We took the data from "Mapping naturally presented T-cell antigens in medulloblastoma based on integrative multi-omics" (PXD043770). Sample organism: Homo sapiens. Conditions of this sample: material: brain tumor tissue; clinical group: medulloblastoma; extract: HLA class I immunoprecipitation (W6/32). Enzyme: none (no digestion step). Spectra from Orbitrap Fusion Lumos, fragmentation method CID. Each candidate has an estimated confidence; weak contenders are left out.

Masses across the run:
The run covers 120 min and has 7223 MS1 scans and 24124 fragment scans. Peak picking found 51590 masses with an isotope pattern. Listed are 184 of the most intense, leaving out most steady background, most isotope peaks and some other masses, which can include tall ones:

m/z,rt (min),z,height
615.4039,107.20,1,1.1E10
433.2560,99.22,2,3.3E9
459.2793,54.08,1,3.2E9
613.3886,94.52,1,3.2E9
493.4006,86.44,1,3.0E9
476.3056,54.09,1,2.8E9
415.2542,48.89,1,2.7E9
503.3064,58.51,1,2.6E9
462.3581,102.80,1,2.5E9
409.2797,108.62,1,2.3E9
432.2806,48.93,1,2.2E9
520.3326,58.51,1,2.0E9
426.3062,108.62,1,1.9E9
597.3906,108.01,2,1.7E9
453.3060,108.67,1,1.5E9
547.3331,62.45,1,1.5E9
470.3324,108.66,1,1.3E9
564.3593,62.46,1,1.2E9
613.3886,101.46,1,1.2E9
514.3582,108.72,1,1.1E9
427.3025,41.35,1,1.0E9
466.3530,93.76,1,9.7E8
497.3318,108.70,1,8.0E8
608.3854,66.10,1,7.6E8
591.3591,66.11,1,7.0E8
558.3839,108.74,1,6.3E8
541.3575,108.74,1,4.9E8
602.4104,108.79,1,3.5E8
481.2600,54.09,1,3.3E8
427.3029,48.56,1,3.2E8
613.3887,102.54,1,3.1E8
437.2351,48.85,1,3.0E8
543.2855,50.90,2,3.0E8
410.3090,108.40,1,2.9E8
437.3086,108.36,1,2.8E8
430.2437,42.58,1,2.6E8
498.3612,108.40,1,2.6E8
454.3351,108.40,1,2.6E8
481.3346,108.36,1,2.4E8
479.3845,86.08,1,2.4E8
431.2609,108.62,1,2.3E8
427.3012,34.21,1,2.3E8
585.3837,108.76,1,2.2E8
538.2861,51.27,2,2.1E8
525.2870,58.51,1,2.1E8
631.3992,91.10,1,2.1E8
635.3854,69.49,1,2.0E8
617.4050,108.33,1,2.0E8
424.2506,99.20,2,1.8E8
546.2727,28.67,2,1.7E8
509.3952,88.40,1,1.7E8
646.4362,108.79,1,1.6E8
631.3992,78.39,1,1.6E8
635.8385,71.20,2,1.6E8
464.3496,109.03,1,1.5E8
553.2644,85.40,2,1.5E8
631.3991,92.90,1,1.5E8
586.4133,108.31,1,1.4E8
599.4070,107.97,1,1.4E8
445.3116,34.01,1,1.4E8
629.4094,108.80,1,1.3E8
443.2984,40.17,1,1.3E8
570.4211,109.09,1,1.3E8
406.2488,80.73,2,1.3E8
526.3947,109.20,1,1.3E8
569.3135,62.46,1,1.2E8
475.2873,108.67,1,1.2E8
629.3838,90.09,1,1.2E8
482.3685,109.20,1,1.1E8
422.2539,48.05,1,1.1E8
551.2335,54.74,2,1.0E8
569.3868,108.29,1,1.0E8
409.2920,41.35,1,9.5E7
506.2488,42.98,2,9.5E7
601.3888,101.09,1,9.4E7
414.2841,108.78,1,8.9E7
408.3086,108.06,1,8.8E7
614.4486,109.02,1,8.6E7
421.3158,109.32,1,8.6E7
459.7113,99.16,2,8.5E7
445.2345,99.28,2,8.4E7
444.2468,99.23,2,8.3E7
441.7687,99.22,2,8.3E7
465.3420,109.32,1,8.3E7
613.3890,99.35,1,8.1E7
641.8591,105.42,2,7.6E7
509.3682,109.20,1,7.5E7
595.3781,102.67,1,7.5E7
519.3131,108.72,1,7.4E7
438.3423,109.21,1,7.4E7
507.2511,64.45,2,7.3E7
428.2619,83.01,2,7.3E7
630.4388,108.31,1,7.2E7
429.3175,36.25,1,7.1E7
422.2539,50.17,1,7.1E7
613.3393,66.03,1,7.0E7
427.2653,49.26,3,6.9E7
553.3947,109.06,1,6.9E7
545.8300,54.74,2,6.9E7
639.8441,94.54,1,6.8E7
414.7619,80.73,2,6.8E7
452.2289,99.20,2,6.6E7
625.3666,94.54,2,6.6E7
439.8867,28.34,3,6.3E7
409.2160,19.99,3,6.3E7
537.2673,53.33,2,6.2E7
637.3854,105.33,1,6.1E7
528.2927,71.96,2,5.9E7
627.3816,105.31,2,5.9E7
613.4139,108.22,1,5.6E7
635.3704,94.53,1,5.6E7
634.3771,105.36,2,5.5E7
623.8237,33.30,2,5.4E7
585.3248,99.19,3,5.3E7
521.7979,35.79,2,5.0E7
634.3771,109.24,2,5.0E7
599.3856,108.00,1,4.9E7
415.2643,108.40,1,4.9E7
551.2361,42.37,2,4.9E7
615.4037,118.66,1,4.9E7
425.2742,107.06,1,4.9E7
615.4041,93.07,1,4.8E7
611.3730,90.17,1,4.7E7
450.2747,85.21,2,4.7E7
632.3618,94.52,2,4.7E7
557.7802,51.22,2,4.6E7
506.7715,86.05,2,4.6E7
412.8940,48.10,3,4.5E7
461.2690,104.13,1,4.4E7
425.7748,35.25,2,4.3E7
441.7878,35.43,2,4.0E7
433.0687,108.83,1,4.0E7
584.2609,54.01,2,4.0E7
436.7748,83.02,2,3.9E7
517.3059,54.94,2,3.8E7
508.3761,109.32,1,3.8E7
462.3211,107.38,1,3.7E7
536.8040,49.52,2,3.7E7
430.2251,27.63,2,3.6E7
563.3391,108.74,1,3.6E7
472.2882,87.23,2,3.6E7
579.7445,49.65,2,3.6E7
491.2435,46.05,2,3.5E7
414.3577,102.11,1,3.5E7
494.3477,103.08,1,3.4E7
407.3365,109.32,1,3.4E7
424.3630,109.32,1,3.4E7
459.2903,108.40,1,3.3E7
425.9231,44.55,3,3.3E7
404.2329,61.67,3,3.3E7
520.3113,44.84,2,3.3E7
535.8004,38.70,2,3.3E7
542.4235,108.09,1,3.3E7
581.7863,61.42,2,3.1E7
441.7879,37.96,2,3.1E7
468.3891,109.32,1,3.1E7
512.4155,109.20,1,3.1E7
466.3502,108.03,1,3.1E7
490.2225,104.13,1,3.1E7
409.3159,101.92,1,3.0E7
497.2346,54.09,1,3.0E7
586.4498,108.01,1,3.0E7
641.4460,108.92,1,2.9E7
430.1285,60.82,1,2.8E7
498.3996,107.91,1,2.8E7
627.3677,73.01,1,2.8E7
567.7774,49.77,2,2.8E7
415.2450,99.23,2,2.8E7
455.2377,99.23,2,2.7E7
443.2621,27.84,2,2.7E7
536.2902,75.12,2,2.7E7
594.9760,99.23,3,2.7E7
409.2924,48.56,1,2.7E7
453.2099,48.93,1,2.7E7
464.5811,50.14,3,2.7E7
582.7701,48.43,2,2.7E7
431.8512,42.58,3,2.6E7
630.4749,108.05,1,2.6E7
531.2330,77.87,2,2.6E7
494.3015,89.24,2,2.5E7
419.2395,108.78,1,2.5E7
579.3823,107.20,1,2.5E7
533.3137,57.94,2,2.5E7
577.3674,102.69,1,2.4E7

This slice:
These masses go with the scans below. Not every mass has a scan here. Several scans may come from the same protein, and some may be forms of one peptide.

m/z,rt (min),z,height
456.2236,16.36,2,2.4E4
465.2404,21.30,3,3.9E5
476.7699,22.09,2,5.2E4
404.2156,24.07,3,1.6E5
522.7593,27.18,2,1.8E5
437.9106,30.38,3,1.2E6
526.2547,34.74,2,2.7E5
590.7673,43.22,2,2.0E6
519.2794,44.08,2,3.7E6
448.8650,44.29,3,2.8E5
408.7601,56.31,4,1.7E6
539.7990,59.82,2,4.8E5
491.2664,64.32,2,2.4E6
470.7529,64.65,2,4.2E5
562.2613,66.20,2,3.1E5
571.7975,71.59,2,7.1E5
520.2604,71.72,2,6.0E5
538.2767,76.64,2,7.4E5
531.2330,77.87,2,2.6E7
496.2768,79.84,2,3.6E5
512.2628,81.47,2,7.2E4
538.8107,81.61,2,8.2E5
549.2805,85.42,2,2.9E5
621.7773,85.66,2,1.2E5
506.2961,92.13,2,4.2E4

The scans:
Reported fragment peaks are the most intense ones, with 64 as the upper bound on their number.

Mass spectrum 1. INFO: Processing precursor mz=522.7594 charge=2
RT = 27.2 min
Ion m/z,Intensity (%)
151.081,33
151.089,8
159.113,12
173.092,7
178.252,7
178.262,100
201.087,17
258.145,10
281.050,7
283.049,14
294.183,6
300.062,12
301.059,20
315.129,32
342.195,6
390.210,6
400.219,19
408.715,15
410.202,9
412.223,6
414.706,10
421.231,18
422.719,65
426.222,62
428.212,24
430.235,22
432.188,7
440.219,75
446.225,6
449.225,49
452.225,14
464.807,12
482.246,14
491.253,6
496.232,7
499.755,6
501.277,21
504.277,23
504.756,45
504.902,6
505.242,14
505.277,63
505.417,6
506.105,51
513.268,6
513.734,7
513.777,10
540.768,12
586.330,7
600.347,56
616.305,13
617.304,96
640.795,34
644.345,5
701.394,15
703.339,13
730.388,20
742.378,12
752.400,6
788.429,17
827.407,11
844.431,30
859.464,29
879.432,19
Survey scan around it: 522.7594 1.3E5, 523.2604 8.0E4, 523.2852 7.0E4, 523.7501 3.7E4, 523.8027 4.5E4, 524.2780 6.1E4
Annotated peaks:
y5+	617.304
b8++	440.219
y7++	422.719
b3+	315.129
y7+	844.431
b4+	428.212
y6+	730.388
a4+	400.219
b8+	879.432
b2+	201.087
internal GKEH	452.225
b7+	742.378
y7-NH3+	827.407
b4-H2O+	410.202
y3+	432.188
a2+	173.092
Sequence: AENLGKEHF
ID confidence: near certain
Close rivals: none
Likely also present: SVASTPISQR (2+), giving b3+ 258.145, y3+ 390.210, b5+ 446.225, y5+ 600.347, y6+ 701.394, y7+ 788.429, y8+ 859.464

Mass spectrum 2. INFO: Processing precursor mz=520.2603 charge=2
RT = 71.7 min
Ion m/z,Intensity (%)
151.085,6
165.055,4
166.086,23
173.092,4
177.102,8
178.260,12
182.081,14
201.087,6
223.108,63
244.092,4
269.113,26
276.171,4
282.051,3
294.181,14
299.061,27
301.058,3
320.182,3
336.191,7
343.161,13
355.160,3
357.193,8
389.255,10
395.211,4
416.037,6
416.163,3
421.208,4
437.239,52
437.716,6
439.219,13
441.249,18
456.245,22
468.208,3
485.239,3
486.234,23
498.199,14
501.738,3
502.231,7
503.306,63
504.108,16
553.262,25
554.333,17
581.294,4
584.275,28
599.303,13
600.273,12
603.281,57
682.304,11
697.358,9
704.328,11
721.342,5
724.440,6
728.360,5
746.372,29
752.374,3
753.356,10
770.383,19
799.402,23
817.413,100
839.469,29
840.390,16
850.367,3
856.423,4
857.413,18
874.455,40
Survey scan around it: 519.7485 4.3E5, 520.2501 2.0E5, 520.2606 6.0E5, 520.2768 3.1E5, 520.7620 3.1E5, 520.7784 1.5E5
Annotated peaks:
b7+	817.413
y2+	223.108
b5+	603.281
y4+	437.239
y5+	584.275
y1+	166.086
b7-H2O+	799.402
b4+	456.245
b8-NH3+	857.413
b4-NH3+	439.219
b3+	343.161
b6+	704.328
y6+	697.358
y3+	336.191
b8-H2O+	856.423
b2+	244.092
Sequence: NEVIM(ox)TIGF
ID confidence: near certain
Close rivals: none
Likely also present: AEDGLLFKF (2+), giving b2+ 201.087, y2+ 294.181, y3+ 441.249, y4+ 554.333, b6+ 599.303, y6+ 724.440, b7+ 746.372, y7+ 839.469

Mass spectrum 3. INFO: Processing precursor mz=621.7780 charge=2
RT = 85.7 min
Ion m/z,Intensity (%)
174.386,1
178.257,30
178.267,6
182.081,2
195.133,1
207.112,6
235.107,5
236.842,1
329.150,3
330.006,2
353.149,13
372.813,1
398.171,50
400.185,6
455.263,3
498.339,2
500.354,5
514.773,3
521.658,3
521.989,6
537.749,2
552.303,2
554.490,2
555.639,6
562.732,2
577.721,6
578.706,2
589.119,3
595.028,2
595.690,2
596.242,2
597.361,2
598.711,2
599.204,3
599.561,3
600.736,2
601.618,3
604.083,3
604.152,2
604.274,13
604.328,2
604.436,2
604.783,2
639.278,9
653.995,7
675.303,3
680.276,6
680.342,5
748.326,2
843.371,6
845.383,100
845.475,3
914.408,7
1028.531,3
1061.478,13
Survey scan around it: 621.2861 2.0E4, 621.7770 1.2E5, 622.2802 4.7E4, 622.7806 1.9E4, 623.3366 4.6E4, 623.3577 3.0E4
Annotated peaks:
y8+	845.383
b3+	398.171
b10+	1061.478
y5+	604.274
b6+	639.278
b9+	914.408
a2+	207.112
y3+	400.185
b8+	843.371
b2+	235.107
y2+	329.150
y7+	748.326
y1+	182.081
Sequence: SFYPGSGFAFY
ID confidence: near certain
Close rivals: none

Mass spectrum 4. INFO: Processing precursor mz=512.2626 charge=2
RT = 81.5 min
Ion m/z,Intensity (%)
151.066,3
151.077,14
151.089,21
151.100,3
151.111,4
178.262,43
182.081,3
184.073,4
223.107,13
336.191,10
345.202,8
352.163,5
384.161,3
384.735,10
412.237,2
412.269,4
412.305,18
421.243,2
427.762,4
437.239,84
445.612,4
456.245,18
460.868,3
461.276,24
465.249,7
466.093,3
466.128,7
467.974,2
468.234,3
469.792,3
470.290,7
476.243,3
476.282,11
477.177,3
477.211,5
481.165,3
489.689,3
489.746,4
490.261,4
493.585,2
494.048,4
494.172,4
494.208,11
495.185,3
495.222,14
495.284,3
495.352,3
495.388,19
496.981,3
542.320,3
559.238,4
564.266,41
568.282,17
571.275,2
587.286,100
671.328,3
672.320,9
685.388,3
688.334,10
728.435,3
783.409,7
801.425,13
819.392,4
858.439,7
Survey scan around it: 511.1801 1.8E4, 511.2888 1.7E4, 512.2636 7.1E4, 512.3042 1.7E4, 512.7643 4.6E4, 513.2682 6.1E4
Compared with scan 2, the neutral mass is about 16.00 Da lighter. Shared peaks include that scan's b4+, y2+, y3+ and y4+. Moved by the same mass: that scan's b5+ to 587.286, b6+ to 688.334, b7+ to 801.425, y5+ to 568.282.
Annotated peaks:
b5+	587.286
y4+	437.239
b4+	456.245
y5+	568.282
y2+	223.107
b7+	801.425
b6+	688.334
y3+	336.191
b7-H2O+	783.409
b8+	858.439
Sequence: NEVIMTIGF
ID confidence: near certain
Close rivals: none

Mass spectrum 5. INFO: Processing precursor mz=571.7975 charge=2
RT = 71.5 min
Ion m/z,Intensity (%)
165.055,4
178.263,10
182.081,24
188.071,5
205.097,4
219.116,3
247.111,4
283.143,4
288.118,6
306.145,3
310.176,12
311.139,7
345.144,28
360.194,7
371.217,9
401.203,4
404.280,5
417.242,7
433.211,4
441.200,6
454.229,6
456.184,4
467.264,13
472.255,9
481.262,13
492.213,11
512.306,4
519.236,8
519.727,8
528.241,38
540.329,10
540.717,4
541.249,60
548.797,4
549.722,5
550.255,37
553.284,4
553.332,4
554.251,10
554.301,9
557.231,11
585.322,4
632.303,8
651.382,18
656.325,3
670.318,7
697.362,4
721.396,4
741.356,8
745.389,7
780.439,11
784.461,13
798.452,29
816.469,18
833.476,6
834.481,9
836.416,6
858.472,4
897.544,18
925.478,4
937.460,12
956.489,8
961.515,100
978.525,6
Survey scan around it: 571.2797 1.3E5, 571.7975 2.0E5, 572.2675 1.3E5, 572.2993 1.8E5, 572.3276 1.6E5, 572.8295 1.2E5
Annotated peaks:
b8+	961.515
b7+	798.452
y2+	345.144
y1+	182.081
b6+	651.382
b8++	481.262
y3+	492.213
b7-H2O+	780.439
b8-H2O++	472.255
y7+	956.489
Sequence: SVLHLTFYY
ID confidence: near certain
Close rivals: none
Likely also present: M(ox)VLTIFIKY (2+), giving b2+ 247.111, y2+ 310.176, b3+ 360.194, b6+ 721.396, y6+ 784.461, b7+ 834.481, y7+ 897.544

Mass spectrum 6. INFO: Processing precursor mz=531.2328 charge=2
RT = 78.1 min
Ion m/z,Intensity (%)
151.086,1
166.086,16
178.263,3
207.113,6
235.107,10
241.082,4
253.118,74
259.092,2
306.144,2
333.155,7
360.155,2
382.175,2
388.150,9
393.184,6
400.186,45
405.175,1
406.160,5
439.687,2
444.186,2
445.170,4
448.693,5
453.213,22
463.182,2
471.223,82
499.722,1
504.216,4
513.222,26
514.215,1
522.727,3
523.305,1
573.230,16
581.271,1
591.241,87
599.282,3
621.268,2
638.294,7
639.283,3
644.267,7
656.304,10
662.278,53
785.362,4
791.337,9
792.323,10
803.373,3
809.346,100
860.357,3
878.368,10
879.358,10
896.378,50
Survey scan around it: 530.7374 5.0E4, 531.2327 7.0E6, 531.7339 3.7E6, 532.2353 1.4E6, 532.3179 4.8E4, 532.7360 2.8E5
Annotated peaks:
b7+	809.346
b5+	591.241
y4+	471.223
y2+	253.118
b6+	662.278
b8+	896.378
y3+	400.186
y4-H2O+	453.213
b5-H2O+	573.230
y1+	166.086
b8-H2O+	878.368
y2-H2O+	235.107
y6+	656.304
b7-NH3+	792.323
b8-NH3+	879.358
b3-H2O+	388.150
b7-H2O+	791.337
b6-H2O+	644.267
y6-H2O+	638.294
internal FGQ	333.155
b3+	406.160
b4-H2O+	445.170
y7-H2O+	785.362
b2-H2O+	241.082
y7+	803.373
y5+	599.282
y6-NH3+	639.283
internal AFS	306.144
y3-H2O+	382.175
b2+	259.092
b4+	463.182
y5-H2O+	581.271
Sequence: EEFGQAFSF
ID confidence: near certain
Close rivals: none

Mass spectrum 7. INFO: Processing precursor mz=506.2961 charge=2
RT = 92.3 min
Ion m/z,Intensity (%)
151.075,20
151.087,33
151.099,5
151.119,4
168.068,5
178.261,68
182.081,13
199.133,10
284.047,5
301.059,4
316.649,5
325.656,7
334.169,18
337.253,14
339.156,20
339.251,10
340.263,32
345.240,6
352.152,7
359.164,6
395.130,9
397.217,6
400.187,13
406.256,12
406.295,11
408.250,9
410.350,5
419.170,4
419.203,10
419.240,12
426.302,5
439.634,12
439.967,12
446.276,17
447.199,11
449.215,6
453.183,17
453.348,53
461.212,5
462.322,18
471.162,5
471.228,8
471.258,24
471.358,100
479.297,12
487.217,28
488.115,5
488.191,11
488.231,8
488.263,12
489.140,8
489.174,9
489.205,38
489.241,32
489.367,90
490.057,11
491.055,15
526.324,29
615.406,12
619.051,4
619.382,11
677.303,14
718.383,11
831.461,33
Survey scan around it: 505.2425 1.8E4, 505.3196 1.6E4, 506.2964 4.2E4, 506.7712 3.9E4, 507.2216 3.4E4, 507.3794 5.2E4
Annotated peaks: no assignments
Sequence: no confident match

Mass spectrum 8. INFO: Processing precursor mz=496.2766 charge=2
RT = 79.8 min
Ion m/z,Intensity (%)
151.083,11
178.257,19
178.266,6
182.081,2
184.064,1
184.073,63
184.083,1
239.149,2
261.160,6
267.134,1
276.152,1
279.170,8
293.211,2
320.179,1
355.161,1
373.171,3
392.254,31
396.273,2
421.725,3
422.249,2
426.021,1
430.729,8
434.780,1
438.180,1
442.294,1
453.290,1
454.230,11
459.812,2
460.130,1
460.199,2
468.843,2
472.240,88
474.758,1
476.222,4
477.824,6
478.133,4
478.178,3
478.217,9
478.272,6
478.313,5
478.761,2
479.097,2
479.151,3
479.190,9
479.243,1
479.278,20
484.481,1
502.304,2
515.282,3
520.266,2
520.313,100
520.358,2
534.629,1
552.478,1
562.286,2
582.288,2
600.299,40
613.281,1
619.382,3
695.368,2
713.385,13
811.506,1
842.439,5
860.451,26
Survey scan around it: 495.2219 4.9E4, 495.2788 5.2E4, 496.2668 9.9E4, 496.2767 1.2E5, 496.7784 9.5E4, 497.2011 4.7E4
Annotated peaks:
y4+	520.313
b5+	472.240
b6+	600.299
y3+	392.254
b8+	860.451
b7+	713.385
b5-H2O+	454.230
y2+	279.170
y2-H2O+	261.160
b8-H2O+	842.439
b4+	373.171
y5+	619.382
b6-H2O+	582.288
b7-H2O+	695.368
y4-H2O+	502.304
b4-H2O+	355.161
Sequence: AETAVQLFI
ID confidence: near certain
Close rivals: none

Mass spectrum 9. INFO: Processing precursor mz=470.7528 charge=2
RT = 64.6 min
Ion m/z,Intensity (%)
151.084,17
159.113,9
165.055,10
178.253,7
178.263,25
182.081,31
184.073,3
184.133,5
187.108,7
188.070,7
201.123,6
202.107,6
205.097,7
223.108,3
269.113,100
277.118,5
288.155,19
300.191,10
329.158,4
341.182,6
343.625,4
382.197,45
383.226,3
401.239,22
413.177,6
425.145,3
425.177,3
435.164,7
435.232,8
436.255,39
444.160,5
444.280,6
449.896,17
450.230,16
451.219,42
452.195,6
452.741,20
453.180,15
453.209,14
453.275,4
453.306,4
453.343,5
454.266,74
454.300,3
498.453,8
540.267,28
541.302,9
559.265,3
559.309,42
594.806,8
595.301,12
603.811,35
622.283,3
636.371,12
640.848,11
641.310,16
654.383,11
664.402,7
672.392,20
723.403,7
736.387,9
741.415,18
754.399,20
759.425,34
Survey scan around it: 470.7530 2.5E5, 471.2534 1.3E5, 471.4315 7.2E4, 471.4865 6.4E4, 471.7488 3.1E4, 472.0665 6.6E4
Annotated peaks:
y2+	269.113
b5-H2O+	454.266
y3+	382.197
b6+	559.309
y4-H2O+	451.219
b8+	759.425
y1+	182.081
y5+	540.267
b4+	401.239
y7+	754.399
b7+	672.392
internal SLS	288.155
b8-H2O+	741.415
y6+	641.310
b7-H2O+	654.383
b3+	300.191
b6-H2O+	541.302
y7-H2O+	736.387
a2+	159.113
b2+	187.108
internal SL	201.123
b4-H2O+	383.226
Sequence: SVLTASLSY
ID confidence: near certain
Close rivals: none

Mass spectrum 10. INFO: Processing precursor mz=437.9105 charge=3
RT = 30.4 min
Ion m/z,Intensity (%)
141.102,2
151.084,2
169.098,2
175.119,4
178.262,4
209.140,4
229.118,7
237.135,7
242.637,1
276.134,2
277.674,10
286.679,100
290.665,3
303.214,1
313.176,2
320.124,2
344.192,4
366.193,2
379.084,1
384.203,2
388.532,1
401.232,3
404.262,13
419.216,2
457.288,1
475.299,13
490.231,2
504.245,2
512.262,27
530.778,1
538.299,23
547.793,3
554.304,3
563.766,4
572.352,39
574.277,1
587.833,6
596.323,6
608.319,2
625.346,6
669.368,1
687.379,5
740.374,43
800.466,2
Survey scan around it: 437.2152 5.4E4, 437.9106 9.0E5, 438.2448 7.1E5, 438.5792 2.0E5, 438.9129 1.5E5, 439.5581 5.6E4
Annotated peaks:
y5++	286.679
b6+	740.374
y5+	572.352
b4+	512.262
y9++	538.299
y3+	404.262
y4+	475.299
y5-H2O++	277.674
b2+	237.135
internal ID	229.118
b5+	625.346
y10++	587.833
y6+	687.379
y1+	175.119
a2+	209.140
y6++	344.192
b3+	384.203
internal FQID	504.245
b5-NH3+	608.319
b3-H2O+	366.193
b7++	419.216
internal PA	169.098
internal FQ	276.134
internal PA-CO	141.102
y7+	800.466
b5++	313.176
y2+	303.214
y4-H2O+	457.288
y6-H2O+	669.368
Sequence: HVFQIDPATKR
ID confidence: near certain
Close rivals: none

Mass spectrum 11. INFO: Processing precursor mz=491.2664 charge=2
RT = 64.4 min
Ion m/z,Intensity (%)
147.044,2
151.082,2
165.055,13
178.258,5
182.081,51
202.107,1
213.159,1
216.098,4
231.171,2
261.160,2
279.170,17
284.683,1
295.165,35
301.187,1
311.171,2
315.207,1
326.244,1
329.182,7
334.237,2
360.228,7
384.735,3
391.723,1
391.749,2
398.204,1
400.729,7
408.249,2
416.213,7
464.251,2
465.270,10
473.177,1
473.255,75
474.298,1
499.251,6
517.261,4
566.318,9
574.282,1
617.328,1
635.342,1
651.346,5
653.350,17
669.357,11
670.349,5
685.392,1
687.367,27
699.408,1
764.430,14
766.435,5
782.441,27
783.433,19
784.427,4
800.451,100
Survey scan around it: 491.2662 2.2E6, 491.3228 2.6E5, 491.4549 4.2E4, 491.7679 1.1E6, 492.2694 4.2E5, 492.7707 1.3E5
Annotated peaks:
b8+	800.451
y1+	182.081
y2+	295.165
b7+	687.367
b8-H2O+	782.441
y6+	653.350
b7-H2O+	669.357
y4+	465.270
y5+	566.318
b3+	329.182
b4+	416.213
b5-H2O+	499.251
y7+	766.435
b5+	517.261
b2+	216.098
b3-H2O+	311.171
y3+	408.249
b6+	574.282
a3+	301.187
y6-H2O+	635.342
b4-H2O+	398.204
Sequence: NTISTGLLY
ID confidence: near certain
Close rivals: none

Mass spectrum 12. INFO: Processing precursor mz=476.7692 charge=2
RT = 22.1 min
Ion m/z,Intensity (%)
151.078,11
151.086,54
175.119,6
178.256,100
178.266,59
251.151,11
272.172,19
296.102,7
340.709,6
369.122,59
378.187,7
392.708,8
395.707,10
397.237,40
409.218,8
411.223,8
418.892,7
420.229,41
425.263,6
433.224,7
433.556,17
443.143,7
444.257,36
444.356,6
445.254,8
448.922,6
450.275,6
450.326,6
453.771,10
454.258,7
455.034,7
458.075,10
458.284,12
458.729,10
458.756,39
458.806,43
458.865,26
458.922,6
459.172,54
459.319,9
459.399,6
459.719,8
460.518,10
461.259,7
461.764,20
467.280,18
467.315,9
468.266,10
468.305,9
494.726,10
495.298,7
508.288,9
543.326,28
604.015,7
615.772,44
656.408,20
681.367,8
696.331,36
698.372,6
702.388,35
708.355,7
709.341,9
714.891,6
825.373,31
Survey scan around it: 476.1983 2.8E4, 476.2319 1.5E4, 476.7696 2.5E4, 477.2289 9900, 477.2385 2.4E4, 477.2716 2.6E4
Annotated peaks: no assignments
Sequence: unknown

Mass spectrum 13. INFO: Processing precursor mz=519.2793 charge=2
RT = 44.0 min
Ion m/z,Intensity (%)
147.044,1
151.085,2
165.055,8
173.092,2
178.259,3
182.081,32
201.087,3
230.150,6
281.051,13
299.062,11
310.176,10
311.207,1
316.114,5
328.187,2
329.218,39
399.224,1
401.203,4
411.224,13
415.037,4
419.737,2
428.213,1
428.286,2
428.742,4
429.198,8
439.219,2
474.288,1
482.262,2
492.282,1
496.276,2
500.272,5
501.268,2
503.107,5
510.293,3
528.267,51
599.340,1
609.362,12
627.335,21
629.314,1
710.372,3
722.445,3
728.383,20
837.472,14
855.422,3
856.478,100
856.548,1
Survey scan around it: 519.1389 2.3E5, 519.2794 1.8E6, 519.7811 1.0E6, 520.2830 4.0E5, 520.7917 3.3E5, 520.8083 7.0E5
Annotated peaks:
b8+	856.478
b5+	528.267
internal VTK	329.218
y1+	182.081
b6+	627.335
b7+	728.383
y7+	837.472
y3+	411.224
y5+	609.362
y2+	310.176
b4+	429.198
internal TK	230.150
b3+	316.114
a5+	500.272
b8++	428.742
a4+	401.203
b2+	201.087
b7-H2O+	710.372
y6+	722.445
y4+	510.293
a2+	173.092
b8-H2O++	419.737
internal VVTK	428.286
internal DLV	328.187
y4-H2O+	492.282
internal VTK-H2O	311.207
a6+	599.340
Sequence: AEDLVVTKY
ID confidence: near certain
Close rivals: none

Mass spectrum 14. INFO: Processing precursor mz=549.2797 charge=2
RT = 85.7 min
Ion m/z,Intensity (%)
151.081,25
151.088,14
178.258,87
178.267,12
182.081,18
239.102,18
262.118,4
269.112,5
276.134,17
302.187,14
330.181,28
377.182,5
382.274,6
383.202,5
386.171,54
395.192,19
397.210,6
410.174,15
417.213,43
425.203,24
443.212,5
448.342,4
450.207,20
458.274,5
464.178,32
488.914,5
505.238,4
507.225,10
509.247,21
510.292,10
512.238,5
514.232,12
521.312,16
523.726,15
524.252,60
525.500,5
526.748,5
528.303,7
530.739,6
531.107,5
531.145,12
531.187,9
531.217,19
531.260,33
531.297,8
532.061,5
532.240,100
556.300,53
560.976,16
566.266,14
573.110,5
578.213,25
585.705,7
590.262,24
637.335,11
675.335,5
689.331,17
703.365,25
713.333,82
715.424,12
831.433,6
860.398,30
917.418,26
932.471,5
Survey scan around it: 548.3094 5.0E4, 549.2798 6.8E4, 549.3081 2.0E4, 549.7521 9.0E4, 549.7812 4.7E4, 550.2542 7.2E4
Annotated peaks:
y4-H2O+	524.252
b5+	556.300
b6+	703.365
b4-H2O+	425.203
y3+	395.192
y5-H2O+	637.335
a5+	528.303
b7+	831.433
y3-H2O+	377.182
b4+	443.212
b8+	932.471
Sequence: EEALIFQTF
ID confidence: near certain
Close rivals: none
Likely also present: YVM(ox)VGFFGY (2+), giving y1+ 182.081, y2+ 239.102, y3+ 386.171, b3+ 410.174, b5+ 566.266, y5+ 590.262, y6+ 689.331, b6+ 713.333, b7+ 860.398, b8+ 917.418

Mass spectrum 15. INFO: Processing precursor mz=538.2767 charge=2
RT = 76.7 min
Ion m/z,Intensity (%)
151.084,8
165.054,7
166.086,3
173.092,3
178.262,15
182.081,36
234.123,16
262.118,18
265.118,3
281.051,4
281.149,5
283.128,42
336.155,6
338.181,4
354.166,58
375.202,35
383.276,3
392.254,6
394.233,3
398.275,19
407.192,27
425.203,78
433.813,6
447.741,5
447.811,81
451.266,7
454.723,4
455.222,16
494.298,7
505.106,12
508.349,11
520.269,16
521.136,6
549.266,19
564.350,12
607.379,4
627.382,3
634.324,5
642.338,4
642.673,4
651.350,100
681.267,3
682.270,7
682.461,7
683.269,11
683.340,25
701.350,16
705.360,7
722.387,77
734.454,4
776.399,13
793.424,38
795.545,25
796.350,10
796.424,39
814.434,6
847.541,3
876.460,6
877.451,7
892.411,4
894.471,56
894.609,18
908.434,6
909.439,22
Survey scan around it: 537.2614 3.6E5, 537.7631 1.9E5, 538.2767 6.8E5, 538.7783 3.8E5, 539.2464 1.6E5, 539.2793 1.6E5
Annotated peaks:
b5+	651.350
y4+	425.203
b6+	722.387
y3+	354.166
b8+	894.471
y2+	283.128
y7-H2O+	796.424
b7+	793.424
y1+	182.081
b3+	375.202
y4-H2O+	407.192
y6-H2O+	683.340
b2+	262.118
a2+	234.123
y6+	701.350
b7-NH3+	776.399
b6-NH3+	705.360
b8-NH3+	877.451
y3-H2O+	336.155
b8-H2O+	876.460
y7+	814.434
b5-NH3+	634.324
y2-H2O+	265.118
internal AT	173.092
Sequence: NFIYIAATY
ID confidence: near certain
Close rivals: none
Likely also present: EVLGLILRY (2+), giving y2+ 338.181, y3+ 451.266, y4+ 564.350, y6+ 734.454, y7+ 847.541

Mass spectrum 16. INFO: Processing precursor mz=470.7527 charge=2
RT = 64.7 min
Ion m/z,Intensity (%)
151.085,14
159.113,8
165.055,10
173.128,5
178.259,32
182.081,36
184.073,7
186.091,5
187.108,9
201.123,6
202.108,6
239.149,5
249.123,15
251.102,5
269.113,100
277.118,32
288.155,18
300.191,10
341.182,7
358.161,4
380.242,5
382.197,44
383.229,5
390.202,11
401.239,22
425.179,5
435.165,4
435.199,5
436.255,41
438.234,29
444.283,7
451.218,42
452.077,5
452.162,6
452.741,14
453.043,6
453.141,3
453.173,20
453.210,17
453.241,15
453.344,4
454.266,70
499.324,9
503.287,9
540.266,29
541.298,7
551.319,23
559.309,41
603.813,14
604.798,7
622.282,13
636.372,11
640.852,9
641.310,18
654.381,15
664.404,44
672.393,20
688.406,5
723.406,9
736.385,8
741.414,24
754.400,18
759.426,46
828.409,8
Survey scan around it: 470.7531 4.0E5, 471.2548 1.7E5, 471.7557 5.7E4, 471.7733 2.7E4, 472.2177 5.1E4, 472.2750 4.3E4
The same precursor as scan 9 and at about the same time. Recurring here: scan 9's b7+, b8+, y1+, y2+, y3+, y5+, y6+ and y7+.
Annotated peaks:
y2+	269.113
b5-H2O+	454.266
b8+	759.426
y3+	382.197
y4-H2O+	451.218
b6+	559.309
y1+	182.081
y5+	540.266
b8-H2O+	741.414
b4+	401.239
b7+	672.393
internal SLS	288.155
y7+	754.400
y6+	641.310
b7-H2O+	654.381
b3+	300.191
b2+	187.108
y7-H2O+	736.385
a2+	159.113
b6-H2O+	541.298
internal SL	201.123
y2-H2O+	251.102
internal SL-CO	173.128
b4-H2O+	383.229
Sequence: SVLTASLSY
ID confidence: near certain
Close rivals: none

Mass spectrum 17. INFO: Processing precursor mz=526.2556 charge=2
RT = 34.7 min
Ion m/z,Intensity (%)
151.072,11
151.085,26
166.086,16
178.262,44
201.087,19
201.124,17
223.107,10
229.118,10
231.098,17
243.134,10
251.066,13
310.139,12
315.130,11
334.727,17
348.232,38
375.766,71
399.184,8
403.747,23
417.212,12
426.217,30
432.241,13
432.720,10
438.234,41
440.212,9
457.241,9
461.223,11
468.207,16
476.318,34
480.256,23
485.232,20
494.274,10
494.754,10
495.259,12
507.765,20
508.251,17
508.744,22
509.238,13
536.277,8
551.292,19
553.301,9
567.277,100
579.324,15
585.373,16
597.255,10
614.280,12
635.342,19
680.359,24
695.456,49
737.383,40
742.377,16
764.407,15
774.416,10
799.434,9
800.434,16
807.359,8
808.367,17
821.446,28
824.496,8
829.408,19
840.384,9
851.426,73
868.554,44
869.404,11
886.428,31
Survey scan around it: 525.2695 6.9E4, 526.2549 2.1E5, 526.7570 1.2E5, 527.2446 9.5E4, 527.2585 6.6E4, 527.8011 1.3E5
Annotated peaks:
y5+	567.277
y8+	851.426
y4+	438.234
y7+	737.383
b9+	886.428
y8++	426.217
y6+	680.359
b5+	485.232
b8+	829.408
b2+	201.087
b5-NH3+	468.207
y1+	166.086
b7+	742.377
y8-H2O++	417.212
y3+	310.139
b6+	614.280
b3+	315.130
b9-NH3+	869.404
y2+	223.107
b6-NH3+	597.255
a5+	457.241
Sequence: AENGLEKSGF
ID confidence: near certain
Close rivals: none

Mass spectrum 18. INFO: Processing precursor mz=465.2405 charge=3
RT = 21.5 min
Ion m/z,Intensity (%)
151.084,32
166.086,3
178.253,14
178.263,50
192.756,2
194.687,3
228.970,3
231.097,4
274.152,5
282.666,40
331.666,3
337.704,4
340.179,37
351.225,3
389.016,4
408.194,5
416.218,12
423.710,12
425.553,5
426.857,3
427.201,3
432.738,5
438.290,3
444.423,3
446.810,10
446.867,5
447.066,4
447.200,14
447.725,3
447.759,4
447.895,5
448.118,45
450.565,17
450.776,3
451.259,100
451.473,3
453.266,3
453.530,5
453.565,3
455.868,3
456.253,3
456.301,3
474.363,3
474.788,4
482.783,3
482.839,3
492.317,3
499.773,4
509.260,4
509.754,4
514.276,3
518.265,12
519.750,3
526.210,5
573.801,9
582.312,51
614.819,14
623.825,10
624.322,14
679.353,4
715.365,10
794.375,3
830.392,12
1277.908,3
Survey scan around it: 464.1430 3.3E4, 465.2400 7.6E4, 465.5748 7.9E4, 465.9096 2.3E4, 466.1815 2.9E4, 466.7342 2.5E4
Annotated peaks:
y9++	582.312
y4++	282.666
y5++	340.179
b10++	614.819
b7+	830.392
y8++	518.265
b6+	715.365
y9-NH3++	573.801
y4-NH3++	274.152
y8-NH3++	509.754
y8-H2O++	509.260
b2+	231.097
y5+	679.353
y1+	166.086
internal DNRK	514.276
y6+	794.375
y5-NH3++	331.666
Sequence: TEKQIDDNRKF
ID confidence: near certain
Close rivals: none

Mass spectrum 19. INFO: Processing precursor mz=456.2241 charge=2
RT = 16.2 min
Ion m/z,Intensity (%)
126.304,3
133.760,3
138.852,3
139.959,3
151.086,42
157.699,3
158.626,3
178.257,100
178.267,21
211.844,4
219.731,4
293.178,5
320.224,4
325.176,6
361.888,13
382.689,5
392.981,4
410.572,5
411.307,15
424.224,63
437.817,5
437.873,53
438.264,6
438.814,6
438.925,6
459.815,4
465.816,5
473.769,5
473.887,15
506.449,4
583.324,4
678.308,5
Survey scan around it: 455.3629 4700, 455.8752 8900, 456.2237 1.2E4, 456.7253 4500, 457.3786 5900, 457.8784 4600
Annotated peaks: no assignments
Sequence: unknown

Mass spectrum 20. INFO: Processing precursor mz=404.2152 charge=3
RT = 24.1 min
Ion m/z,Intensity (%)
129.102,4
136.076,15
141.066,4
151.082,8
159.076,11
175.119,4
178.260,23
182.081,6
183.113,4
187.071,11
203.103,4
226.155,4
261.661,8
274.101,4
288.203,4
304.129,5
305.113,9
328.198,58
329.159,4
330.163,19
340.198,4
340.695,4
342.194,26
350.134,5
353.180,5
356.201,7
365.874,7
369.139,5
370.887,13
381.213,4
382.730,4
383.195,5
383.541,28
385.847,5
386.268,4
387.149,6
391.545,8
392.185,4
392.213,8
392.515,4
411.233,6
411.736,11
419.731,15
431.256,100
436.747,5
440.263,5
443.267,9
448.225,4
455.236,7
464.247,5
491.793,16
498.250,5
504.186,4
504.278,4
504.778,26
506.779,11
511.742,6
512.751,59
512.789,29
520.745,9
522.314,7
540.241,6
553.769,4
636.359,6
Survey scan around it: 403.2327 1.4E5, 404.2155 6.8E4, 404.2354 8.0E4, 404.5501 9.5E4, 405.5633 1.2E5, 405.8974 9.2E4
Annotated peaks:
y7++	431.256
y8++	512.789
y8+++	342.194
imm(Y)	136.076
a2+	159.076
b2+	187.071
y4++	261.661
y4+	522.314
y9+++	365.874
y5+	636.359
b3+	350.134
y1+	175.119
y6++	382.730
internal PKN	340.198
y2+	288.203
y8-NH3++	504.278
Sequence: DAYPKNPHLR
ID confidence: near certain
Close rivals: none

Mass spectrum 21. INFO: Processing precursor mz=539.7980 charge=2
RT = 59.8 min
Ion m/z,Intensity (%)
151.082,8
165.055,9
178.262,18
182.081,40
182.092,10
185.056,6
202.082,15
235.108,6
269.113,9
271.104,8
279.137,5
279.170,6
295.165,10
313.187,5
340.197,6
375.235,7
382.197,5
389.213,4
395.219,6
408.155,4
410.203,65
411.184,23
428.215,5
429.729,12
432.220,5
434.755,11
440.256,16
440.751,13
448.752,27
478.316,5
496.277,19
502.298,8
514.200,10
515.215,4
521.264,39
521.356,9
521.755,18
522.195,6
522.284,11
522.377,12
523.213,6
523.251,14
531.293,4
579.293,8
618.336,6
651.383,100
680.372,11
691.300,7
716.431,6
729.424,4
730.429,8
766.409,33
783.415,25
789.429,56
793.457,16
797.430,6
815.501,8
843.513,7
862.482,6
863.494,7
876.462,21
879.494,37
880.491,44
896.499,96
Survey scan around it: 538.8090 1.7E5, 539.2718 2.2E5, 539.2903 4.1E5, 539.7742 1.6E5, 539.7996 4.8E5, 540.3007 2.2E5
Annotated peaks:
y5+	651.383
b4-H2O+	410.203
b8-NH3+	880.491
y1+	182.081
y7+	879.494
y6+	766.409
b4-NH3+	411.184
b7-NH3+	793.457
b8-NH3++	440.751
b6-NH3+	680.372
b2-H2O+	182.092
y2+	269.113
b6-H2O++	340.197
b4+	428.215
y3+	382.197
b3+	313.187
Sequence: QALDIRLSY
ID confidence: near certain
Close rivals: none

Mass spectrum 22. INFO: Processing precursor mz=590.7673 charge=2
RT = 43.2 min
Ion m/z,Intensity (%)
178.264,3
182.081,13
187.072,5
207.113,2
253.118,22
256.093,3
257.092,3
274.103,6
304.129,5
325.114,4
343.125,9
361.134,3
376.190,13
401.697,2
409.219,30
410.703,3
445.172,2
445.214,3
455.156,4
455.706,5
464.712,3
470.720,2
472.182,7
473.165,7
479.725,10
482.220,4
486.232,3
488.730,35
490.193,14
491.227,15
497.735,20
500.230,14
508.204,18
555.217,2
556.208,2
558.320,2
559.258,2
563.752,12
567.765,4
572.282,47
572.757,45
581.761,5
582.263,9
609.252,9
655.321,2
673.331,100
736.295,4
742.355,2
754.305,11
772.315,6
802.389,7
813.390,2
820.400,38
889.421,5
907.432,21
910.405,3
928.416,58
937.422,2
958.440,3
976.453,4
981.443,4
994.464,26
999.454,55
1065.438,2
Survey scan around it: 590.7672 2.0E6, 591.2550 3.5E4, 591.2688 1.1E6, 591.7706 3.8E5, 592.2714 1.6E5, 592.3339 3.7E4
Annotated peaks:
y5+	673.331
b8+	928.416
b9+	999.454
y4+	572.282
y6+	820.400
y8-H2O++	488.730
y3+	409.219
y8+	994.464
y2+	253.118
y7+	907.432
y8++	497.735
b5+	508.204
b9-H2O++	491.227
b9++	500.230
b5-H2O+	490.193
y1+	182.081
b7-H2O+	754.305
b6+	609.252
b4-H2O+	343.125
y6-H2O+	802.389
b3+	274.103
b7+	772.315
b8-H2O++	455.706
prec-H2O++	581.761
y7-H2O+	889.421
b2+	187.072
b9-H2O+	981.443
y8-H2O+	976.453
b3-H2O+	256.093
b4+	361.134
y6++	410.703
y7-H2O++	445.214
b8++	464.712
b8-H2O+	910.405
y6-H2O++	401.697
y5-H2O+	655.321
Sequence: GESSFTYRAY
ID confidence: near certain
Close rivals: none

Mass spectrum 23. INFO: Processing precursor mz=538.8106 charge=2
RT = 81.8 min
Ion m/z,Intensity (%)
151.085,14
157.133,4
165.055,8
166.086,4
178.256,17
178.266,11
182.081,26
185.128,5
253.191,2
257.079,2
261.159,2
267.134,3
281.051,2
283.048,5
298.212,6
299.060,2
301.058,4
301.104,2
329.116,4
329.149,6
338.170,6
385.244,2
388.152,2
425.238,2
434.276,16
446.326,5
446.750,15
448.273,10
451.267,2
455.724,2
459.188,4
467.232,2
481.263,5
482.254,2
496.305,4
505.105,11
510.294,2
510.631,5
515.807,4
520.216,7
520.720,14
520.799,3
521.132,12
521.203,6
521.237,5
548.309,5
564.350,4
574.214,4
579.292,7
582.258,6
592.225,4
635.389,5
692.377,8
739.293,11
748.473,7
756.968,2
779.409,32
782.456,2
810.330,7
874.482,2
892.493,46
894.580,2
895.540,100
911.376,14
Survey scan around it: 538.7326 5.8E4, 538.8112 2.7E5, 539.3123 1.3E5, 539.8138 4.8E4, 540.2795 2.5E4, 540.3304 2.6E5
Annotated peaks:
b8+	895.540
y7+	892.493
y6+	779.409
y1+	182.081
y7++	446.750
b8++	448.273
y5+	692.377
y4+	579.292
b7+	748.473
b3+	298.212
y2+	329.149
b2+	185.128
b6+	635.389
a2+	157.133
y7-H2O+	874.482
b4+	385.244
internal LF	261.159
internal LSLH	451.267
Sequence: ALLSLHLFY
ID confidence: near certain
Close rivals: none

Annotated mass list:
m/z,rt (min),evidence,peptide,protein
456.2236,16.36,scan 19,no label,-
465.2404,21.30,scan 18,TEKQIDDNRKF,ITGA6
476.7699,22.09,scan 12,no label,-
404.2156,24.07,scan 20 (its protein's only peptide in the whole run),DAYPKNPHLR,SNAP29 (rests on one peptide)
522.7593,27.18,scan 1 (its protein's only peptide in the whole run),AENLGKEHF,ACSL5 (rests on one peptide)
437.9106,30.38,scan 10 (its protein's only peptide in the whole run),HVFQIDPATKR,HOMER3 (rests on one peptide)
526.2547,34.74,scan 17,AENGLEKSGF,DLC1
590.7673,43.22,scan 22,GESSFTYRAY,SCAF11
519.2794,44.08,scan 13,AEDLVVTKY,PA2G4
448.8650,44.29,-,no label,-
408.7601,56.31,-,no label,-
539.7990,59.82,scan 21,QALDIRLSY,VPS13D
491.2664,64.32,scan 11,NTISTGLLY,SCAF11
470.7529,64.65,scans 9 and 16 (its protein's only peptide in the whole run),SVLTASLSY,GRINA (rests on one peptide)
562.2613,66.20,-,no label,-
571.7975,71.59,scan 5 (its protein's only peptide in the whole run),SVLHLTFYY,THOC5 (rests on one peptide)
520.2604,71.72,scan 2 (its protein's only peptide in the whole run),NEVIM(ox)TIGF,EIF2B2 (rests on one peptide)
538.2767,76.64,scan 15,NFIYIAATY,VPS13D
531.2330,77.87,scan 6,EEFGQAFSF,HLA-DPA1
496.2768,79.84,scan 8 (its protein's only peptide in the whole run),AETAVQLFI,ETF1 (rests on one peptide)
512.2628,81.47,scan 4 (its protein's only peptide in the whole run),NEVIMTIGF,EIF2B2 (rests on one peptide)
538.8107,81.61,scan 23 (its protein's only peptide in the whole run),ALLSLHLFY,EPHB4 (rests on one peptide)
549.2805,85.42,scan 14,EEALIFQTF,VPS13D
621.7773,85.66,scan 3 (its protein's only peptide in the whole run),SFYPGSGFAFY,GAS6 (rests on one peptide)
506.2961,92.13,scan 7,no label,-

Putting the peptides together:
- Scans 11 and 22: 2 peptides of Protein SCAF11 (SCAF11, Q99590). These scans cover residues 27-35 and 201-210 of its 1463 residues.
- Scans 14, 15 and 21: 3 peptides of Intermembrane lipid transfer protein VPS13D (VPS13D, Q5THJ4). These scans cover residues 1942-1950, 2572-2580 and 3591-3599 of its 4388 residues.